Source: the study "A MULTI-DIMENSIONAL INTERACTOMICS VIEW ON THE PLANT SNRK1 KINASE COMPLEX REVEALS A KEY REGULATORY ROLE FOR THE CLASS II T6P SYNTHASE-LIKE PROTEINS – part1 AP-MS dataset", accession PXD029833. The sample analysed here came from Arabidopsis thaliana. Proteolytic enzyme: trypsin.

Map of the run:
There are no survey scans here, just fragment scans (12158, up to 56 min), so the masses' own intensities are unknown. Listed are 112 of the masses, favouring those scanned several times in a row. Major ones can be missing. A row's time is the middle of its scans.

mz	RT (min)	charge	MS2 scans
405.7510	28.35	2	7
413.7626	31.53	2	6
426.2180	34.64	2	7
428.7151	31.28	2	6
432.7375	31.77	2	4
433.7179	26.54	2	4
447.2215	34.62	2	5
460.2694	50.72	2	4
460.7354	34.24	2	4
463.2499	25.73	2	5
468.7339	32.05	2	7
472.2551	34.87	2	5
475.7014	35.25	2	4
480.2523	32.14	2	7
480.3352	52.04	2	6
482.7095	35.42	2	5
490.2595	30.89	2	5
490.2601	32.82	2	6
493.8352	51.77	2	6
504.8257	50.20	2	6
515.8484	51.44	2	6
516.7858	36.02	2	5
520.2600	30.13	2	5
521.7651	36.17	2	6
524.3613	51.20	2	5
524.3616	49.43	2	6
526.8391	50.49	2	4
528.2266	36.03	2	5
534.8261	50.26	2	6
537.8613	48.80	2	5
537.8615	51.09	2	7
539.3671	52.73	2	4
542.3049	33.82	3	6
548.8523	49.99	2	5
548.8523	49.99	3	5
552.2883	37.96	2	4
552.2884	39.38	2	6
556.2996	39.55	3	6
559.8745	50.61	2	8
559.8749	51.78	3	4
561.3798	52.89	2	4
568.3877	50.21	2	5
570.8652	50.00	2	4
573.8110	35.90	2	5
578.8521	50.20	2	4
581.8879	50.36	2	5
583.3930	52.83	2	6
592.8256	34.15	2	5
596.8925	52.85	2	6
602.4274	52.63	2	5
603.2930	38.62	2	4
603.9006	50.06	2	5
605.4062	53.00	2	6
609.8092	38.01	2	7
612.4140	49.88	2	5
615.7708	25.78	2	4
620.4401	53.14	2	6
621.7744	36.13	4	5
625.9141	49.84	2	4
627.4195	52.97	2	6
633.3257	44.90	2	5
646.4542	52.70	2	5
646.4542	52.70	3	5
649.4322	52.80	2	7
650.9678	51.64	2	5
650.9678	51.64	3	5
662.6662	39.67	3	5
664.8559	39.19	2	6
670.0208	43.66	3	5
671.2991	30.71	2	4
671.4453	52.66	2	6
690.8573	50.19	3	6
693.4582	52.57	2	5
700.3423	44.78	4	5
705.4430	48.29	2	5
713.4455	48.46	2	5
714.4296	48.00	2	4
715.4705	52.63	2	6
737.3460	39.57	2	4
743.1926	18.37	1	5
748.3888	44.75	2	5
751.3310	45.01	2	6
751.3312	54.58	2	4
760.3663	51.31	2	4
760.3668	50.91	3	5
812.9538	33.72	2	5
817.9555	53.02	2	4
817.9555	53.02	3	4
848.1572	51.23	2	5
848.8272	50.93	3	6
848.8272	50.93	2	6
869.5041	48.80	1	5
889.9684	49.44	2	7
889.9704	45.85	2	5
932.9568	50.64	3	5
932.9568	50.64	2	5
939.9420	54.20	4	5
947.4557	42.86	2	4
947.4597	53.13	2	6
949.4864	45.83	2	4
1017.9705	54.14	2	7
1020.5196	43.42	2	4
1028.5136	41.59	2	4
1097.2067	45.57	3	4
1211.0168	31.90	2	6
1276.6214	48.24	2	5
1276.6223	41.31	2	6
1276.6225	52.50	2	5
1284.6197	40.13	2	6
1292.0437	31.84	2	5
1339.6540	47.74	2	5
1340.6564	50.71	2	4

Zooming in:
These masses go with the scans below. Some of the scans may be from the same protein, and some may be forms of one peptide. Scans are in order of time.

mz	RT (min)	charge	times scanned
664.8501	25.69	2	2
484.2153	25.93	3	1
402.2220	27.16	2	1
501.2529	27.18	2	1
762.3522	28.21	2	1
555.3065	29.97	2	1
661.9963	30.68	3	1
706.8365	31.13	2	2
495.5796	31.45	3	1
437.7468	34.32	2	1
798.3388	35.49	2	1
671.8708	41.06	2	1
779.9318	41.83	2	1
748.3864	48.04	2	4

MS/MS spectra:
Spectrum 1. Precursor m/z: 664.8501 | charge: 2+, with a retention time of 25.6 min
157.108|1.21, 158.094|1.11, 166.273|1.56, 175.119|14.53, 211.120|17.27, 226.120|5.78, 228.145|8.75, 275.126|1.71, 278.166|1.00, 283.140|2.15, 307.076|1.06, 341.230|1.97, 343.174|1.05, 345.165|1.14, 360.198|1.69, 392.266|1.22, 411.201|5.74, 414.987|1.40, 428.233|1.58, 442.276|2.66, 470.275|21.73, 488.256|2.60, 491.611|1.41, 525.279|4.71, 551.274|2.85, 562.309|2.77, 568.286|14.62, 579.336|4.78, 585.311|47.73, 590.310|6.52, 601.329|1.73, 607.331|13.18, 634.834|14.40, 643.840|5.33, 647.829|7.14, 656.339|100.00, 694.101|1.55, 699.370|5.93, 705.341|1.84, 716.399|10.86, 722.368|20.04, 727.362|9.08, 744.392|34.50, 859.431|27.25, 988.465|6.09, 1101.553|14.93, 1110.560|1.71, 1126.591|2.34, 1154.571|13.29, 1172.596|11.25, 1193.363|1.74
Potential peptides: none found

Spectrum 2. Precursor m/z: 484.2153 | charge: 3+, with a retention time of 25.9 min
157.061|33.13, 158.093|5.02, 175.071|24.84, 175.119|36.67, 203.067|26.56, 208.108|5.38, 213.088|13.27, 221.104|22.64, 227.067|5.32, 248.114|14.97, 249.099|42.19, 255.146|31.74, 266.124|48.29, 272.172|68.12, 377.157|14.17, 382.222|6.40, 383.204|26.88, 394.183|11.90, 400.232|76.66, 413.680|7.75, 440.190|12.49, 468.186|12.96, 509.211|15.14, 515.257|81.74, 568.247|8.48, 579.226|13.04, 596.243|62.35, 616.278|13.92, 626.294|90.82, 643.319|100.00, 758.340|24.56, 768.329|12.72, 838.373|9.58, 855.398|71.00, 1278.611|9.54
Potential peptides:
1) SDQHQPDQDQPR 0.99
What each peak is: 643.319 y5 | 626.294 y5-NH3 | 515.257 y4 | 400.232 y3 | 855.398 y7 | 272.172 y2 | 596.243 b5 | 266.124 internal QH | 175.119 y1 | 255.146 y2-NH3 | 383.204 y3-NH3 | 203.067 b2 | 175.071 a2 | 758.340 y6 | 509.211 internal DQHQ | 616.278 y10-NH3(2+) | 213.088 internal PD | 468.186 b4 | 440.190 a4 | 394.183 internal QHQ | 838.373 y7-NH3 | 568.247 a5 | 382.222 y3-H2O | 158.093 y1-NH3

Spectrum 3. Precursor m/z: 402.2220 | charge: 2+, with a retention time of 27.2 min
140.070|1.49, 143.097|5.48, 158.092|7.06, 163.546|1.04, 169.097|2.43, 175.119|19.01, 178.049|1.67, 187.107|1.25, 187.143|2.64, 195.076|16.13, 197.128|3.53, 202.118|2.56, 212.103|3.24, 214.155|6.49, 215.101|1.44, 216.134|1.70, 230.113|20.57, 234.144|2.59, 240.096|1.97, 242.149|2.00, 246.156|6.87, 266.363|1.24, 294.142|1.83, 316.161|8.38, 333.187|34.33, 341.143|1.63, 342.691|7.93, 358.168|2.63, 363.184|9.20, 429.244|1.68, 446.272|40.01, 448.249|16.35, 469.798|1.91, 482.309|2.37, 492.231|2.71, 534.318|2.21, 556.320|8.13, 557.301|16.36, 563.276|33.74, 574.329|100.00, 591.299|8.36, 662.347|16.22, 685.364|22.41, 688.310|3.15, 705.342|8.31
Potential peptides:
1) TQQISAR 0.99
What each peak is: 574.329 y5 | 446.272 y4 | 333.187 y3 | 685.364 y6-NH3 | 230.113 b2 | 175.119 y1 | 557.301 y5-NH3 | 316.161 y3-NH3 | 556.320 y5-H2O | 342.691 y6-H2O(2+) | 158.092 y1-NH3 | 246.156 y2 | 214.155 internal QI-CO | 212.103 b2-H2O | 358.168 b3 | 202.118 a2 | 242.149 internal QI | 429.244 y4-NH3 | 341.143 b3-NH3

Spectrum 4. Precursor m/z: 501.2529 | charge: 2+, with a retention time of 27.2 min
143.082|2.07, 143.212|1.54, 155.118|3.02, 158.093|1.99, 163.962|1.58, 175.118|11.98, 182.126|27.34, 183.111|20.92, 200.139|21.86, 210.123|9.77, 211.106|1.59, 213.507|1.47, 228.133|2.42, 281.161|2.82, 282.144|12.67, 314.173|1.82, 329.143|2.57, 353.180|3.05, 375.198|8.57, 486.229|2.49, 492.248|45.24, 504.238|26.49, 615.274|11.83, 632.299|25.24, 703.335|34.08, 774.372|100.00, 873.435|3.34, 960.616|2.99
Potential peptides:
1) QVAAQEAER 0.99
What each peak is: 774.372 y7 | 492.248 precursor-H2O(2+) | 703.335 y6 | 504.238 y4 | 632.299 y5 | 200.139 a2 | 282.144 b3-NH3 | 175.118 y1 | 615.274 y5-NH3 | 210.123 b2-H2O | 375.198 y3 | 873.435 y8 | 353.180 b4-NH3 | 281.161 b3-H2O | 329.143 internal AQE | 486.229 y4-H2O | 228.133 b2 | 143.082 internal AA | 158.093 y1-NH3 | 211.106 b2-NH3

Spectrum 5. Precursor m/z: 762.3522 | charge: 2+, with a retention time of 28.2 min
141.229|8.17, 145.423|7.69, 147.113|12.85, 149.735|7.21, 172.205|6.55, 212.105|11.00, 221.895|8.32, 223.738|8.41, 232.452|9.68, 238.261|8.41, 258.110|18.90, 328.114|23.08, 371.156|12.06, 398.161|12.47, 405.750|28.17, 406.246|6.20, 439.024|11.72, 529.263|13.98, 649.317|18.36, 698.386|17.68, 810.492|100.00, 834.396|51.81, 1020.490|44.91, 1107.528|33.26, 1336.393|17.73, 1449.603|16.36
Potential peptides:
1) QESASSVNANTDATK with an M+1 precursor 0.90
What each peak is: 834.396 y8 | 1020.490 y10 | 1107.528 y11 | 328.114 b3-NH3 | 258.110 b2 | 649.317 y6 | 147.113 y1

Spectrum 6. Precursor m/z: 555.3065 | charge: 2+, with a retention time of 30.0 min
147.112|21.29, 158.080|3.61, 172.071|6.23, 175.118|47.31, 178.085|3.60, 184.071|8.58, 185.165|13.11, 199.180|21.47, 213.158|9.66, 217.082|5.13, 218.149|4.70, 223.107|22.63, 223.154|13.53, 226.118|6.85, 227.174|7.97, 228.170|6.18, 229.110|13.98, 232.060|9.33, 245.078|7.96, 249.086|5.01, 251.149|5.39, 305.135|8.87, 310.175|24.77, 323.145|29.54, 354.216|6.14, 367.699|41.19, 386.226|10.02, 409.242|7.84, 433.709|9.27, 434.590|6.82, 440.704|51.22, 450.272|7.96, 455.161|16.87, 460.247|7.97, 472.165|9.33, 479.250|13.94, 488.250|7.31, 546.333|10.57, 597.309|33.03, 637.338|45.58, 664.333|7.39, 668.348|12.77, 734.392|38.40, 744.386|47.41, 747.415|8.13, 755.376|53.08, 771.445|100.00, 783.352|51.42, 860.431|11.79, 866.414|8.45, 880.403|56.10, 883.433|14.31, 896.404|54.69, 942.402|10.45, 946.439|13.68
Potential peptides:
1) LLQSAHAVDR 0.99
What each peak is: 755.376 y7 | 175.118 y1 | 597.309 y5 | 199.180 a2 | 883.433 y8 | 668.348 y6 | 433.709 y8-NH3(2+) | 866.414 y8-NH3 | 227.174 b2 | 460.247 y4

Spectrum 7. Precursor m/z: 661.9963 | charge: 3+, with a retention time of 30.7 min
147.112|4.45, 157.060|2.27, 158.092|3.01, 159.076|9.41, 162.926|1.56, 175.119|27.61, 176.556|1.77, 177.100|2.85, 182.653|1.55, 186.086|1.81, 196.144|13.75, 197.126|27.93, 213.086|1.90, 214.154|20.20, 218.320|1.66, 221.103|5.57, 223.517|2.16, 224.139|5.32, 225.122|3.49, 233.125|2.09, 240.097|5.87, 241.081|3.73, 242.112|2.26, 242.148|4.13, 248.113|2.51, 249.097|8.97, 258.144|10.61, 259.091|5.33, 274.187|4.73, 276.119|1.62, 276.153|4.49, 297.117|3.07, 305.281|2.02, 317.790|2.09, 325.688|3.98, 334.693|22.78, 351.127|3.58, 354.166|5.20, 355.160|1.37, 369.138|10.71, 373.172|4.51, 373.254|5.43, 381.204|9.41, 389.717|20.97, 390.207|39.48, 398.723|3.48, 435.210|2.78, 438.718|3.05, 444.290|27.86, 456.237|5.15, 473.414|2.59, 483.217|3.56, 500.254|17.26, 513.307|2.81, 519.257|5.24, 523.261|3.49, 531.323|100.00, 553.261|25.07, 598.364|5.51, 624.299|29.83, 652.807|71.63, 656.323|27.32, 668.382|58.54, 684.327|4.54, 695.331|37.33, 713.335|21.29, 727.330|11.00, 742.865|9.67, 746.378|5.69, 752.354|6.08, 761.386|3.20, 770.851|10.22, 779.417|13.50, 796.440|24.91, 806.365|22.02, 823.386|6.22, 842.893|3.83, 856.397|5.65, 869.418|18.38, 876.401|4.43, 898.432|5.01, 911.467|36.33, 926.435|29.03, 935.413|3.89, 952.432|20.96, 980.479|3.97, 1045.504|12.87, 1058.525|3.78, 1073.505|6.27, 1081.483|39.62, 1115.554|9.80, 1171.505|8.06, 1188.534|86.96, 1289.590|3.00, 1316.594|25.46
Potential peptides:
1) GTGQRPSGQGFDQHSAVVR 0.99
What each peak is: 531.323 y5 | 1188.534 b12 | 668.382 y6 | 390.207 y7-NH3(2+) | 911.467 y8 | 926.435 b10 | 444.290 y4 | 175.119 y1 | 656.323 precursor-NH3(3+) | 1316.594 b13 | 796.440 y7 | 334.693 y6(2+) | 806.365 b16(2+) | 389.717 y7-H2O(2+) | 869.418 b9 | 500.254 b5 | 779.417 y7-NH3 | 727.330 b14(2+) | 258.144 internal SAV | 770.851 b15(2+) | 1115.554 y10 | 742.865 y14(2+) | 159.076 b2 | 1171.505 b12-NH3 | 1073.505 b11 | 373.254 y3 | 456.237 y8(2+) | 274.187 y2 | 325.688 y6-H2O(2+) | 1058.525 y9 | 398.723 y7(2+) | 158.092 y1-NH3 | 513.307 y5-H2O | 435.210 b9(2+) | 242.112 internal PSG | 186.086 internal GQ

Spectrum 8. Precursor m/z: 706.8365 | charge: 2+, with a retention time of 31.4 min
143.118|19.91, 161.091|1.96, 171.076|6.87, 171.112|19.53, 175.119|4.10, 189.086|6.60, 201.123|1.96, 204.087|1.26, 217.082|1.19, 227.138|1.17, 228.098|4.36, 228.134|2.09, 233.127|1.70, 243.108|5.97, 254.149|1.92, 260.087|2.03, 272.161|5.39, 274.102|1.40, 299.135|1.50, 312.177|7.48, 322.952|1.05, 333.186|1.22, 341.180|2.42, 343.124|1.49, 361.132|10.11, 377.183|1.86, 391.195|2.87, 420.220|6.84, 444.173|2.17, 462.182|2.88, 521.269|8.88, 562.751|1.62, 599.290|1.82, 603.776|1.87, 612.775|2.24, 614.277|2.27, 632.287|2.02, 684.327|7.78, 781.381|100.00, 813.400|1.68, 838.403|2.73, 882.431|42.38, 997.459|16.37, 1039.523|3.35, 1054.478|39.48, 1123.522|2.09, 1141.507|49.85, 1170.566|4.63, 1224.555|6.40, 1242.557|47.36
Potential peptides:
1) AVTSGDTPYTSASR 0.99
What each peak is: 781.381 y7 | 1141.507 y11 | 1242.557 y12 | 882.431 y8 | 1054.478 y10 | 143.118 a2 | 171.112 b2 | 997.459 y9 | 361.132 internal TSGD | 521.269 y5 | 684.327 y6 | 171.076 internal TS-H2O | 420.220 y4 | 189.086 internal TS | 1224.555 y12-H2O | 272.161 b3 | 175.119 y1 | 391.195 y7(2+) | 341.180 b4-H2O | 614.277 b7-H2O | 612.775 y12-H2O(2+) | 260.087 internal SGD | 632.287 b7 | 201.123 internal VT | 161.091 internal TS-CO | 254.149 b3-H2O | 562.751 y11-NH3(2+) | 274.102 internal GDT | 333.186 y3 | 217.082 internal DT

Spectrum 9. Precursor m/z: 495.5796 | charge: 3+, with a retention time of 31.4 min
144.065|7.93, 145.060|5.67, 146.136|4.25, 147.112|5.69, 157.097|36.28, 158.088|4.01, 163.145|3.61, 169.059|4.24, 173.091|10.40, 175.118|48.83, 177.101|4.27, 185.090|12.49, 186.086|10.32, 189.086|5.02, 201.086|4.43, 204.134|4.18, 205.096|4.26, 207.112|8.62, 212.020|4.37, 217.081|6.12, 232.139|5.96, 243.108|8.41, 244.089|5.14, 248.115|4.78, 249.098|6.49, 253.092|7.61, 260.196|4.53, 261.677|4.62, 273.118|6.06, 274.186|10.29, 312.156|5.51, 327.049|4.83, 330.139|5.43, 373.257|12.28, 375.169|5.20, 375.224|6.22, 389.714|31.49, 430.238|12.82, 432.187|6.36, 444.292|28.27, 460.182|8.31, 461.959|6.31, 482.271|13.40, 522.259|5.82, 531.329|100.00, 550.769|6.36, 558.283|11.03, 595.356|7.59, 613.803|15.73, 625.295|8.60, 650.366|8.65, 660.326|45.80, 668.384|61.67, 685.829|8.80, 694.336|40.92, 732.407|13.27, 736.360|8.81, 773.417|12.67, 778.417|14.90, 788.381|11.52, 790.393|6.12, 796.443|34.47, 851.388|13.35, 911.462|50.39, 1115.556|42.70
Against scan 7, the neutral mass is about 499.25 Da lighter. Shared peaks include that scan's y2, y3, y4, y5, y6, y7, y8 and y10.
Potential peptides:
1) PSGQGFDQHSAVVR 0.99
What each peak is: 531.329 y5 | 668.384 y6 | 911.462 y8 | 175.118 y1 | 1115.556 y10 | 694.336 y13(2+) | 157.097 a2 | 796.443 y7 | 389.714 y7-H2O(2+) | 444.292 y4 | 613.803 y11-NH3(2+) | 778.417 y7-H2O | 185.090 b2 | 373.257 y3 | 558.283 y10(2+) | 186.086 internal GQ | 274.186 y2 | 685.829 y13-NH3(2+) | 650.366 y6-H2O | 243.108 internal GQG | 273.118 internal SGQ | 145.060 internal SG | 330.139 internal SGQG | 177.101 internal GF-CO | 205.096 internal GF

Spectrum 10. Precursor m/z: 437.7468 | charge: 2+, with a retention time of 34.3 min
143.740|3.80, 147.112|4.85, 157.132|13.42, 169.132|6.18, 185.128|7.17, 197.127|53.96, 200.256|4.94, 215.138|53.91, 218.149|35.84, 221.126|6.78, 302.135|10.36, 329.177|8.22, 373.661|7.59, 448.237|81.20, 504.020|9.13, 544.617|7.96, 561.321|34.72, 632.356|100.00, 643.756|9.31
Potential peptides:
1) EIALTEAK 0.99
What each peak is: 632.356 y6 | 448.237 y4 | 215.138 a2 | 218.149 y2 | 561.321 y5 | 157.132 internal IA-CO | 302.135 internal TEA | 329.177 y3-H2O | 185.128 internal IA | 147.112 y1

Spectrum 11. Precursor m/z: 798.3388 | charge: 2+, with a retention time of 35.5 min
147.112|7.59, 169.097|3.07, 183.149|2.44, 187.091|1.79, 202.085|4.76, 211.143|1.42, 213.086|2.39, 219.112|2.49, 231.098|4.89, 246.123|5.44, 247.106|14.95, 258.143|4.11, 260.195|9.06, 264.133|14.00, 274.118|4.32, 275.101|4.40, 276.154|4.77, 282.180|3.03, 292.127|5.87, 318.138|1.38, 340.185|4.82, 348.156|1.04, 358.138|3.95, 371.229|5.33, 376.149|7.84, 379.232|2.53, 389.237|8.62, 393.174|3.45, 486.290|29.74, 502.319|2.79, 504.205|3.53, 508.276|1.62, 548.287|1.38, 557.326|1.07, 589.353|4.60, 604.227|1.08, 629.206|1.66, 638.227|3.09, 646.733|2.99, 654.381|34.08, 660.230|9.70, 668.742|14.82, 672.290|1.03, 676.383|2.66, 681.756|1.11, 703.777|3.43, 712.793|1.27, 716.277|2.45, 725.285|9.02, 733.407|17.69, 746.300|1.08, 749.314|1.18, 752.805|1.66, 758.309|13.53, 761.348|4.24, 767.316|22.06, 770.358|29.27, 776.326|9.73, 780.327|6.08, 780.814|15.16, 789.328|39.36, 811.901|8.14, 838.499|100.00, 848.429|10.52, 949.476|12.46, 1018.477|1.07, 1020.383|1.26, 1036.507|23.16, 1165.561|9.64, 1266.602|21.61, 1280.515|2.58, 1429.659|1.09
Potential peptides: none found

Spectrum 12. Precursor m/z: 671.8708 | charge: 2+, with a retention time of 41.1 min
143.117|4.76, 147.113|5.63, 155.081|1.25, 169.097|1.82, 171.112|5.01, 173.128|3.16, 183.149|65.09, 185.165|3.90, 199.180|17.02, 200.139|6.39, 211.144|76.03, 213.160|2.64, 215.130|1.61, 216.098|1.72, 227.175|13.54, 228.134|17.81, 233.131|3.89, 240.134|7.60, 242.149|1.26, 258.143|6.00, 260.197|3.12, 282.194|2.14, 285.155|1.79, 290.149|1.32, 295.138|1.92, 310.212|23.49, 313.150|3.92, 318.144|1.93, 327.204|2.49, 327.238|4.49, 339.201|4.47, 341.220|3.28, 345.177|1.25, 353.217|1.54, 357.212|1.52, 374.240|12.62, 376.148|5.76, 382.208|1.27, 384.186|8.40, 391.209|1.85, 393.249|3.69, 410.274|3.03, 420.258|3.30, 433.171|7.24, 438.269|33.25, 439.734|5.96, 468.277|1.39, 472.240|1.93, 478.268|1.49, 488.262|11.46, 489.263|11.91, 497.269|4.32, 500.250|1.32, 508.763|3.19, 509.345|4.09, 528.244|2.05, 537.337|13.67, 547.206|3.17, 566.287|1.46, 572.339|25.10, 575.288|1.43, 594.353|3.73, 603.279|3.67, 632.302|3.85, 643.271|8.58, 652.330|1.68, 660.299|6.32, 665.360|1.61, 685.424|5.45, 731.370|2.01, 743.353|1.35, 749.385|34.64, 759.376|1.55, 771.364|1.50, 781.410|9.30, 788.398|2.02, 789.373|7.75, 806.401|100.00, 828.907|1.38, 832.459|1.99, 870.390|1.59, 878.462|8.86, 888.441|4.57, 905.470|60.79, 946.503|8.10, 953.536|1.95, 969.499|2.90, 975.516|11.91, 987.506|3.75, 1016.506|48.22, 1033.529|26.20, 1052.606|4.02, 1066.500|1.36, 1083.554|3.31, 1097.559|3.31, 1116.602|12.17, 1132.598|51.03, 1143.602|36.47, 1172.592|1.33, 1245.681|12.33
Potential peptides:
1) PLVQVGPYDNLK 0.99
What each peak is: 806.401 y7 | 211.144 b2 | 183.149 a2 | 905.470 y8 | 1132.598 y10 | 1016.506 y9-NH3 | 749.385 y6 | 438.269 b4 | 1033.529 y9 | 310.212 b3 | 228.134 internal VQ | 537.337 b5 | 374.240 y3 | 1245.681 y11 | 489.263 y4 | 789.373 y7-NH3 | 433.171 internal GPYD | 200.139 internal VQ-CO | 376.148 internal PYD | 147.113 y1 | 888.441 y8-NH3 | 509.345 a5 | 185.165 internal LV-CO | 603.279 internal PYDNL | 1083.554 b10 | 420.258 b4-H2O | 341.220 internal LVQ | 260.197 y2 | 410.274 a4 | 969.499 b9 | 213.160 internal LV | 327.204 internal VQV | 788.398 y7-H2O | 731.370 y6-H2O | 472.240 y4-NH3 | 318.144 internal GPY | 285.155 internal QVG | 652.330 y5 | 357.212 y3-NH3 | 382.208 internal QVGP | 155.081 internal GP

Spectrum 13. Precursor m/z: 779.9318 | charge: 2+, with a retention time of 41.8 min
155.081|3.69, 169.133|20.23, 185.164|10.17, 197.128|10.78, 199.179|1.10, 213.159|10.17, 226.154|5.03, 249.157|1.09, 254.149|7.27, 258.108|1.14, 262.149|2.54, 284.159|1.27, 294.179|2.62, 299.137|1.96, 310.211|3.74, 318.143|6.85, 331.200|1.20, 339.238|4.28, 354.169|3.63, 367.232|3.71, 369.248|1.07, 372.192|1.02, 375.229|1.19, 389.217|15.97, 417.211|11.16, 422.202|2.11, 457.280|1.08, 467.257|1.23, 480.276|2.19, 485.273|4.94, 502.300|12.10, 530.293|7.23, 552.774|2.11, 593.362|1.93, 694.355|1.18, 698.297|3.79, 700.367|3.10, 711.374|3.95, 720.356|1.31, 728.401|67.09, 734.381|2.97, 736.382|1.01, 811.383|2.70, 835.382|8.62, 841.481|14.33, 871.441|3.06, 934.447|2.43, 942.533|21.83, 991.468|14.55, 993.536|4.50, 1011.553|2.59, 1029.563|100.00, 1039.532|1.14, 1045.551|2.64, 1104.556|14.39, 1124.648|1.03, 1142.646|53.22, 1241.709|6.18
Potential peptides:
1) YGPVISTIPQQLSR 0.99
What each peak is: 1029.563 y9 | 728.401 y6 | 1142.646 y10 | 942.533 y8 | 169.133 internal PV-CO | 389.217 a4 | 841.481 y7 | 502.300 a5 | 417.211 b4 | 197.128 internal PV | 185.164 internal VI-CO | 213.159 internal VI | 254.149 internal GPV | 530.293 b5 | 318.143 b3 | 1241.709 y11 | 711.374 y6-NH3 | 310.211 internal PVI | 367.232 internal GPVI | 155.081 internal GP | 700.367 b7-H2O | 1011.553 y9-H2O | 262.149 y2 | 467.257 internal IPQQ | 375.229 y3 | 1039.532 b10-NH3

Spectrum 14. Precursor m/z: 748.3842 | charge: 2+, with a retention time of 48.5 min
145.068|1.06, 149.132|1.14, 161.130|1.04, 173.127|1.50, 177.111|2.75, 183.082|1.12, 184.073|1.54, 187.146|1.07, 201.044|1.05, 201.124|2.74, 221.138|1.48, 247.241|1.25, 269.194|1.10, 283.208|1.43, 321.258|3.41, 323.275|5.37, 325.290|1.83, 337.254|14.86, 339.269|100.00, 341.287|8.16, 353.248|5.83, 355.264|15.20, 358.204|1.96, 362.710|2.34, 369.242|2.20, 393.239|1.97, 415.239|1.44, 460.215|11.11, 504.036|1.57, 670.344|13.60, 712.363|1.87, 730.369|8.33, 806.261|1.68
Potential peptides: unknown

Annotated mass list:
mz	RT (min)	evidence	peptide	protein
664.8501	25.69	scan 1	unknown	-
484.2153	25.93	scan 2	SDQHQPDQDQPR	ERF113
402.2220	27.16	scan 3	TQQISAR	RPN8A (or a close relative)
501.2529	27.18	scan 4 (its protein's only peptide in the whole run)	QVAAQEAER	PHB1 (or a close relative) (rests on one peptide)
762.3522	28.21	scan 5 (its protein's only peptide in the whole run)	QESASSVNANTDATK with an M+1 precursor	SS2 (rests on one peptide)
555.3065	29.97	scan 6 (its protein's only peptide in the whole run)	LLQSAHAVDR	IBR3 (rests on one peptide)
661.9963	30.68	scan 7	GTGQRPSGQGFDQHSAVVR	Btz domain-containing protein (A0A5S9UHV7)
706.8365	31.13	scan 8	AVTSGDTPYTSASR	RH38
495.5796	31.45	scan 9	PSGQGFDQHSAVVR	Btz domain-containing protein (A0A5S9UHV7)
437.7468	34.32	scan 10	EIALTEAK	ATO
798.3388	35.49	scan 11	unknown	-
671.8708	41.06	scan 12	PLVQVGPYDNLK	SNF4
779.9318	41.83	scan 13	YGPVISTIPQQLSR	CFIS2
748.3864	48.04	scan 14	unknown	-

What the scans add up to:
- Scans 7 and 9: 2 peptides of Btz domain-containing protein (C24_LOCUS1577, A0A5S9UHV7). These scans cover residues 375-393 of its 619 residues.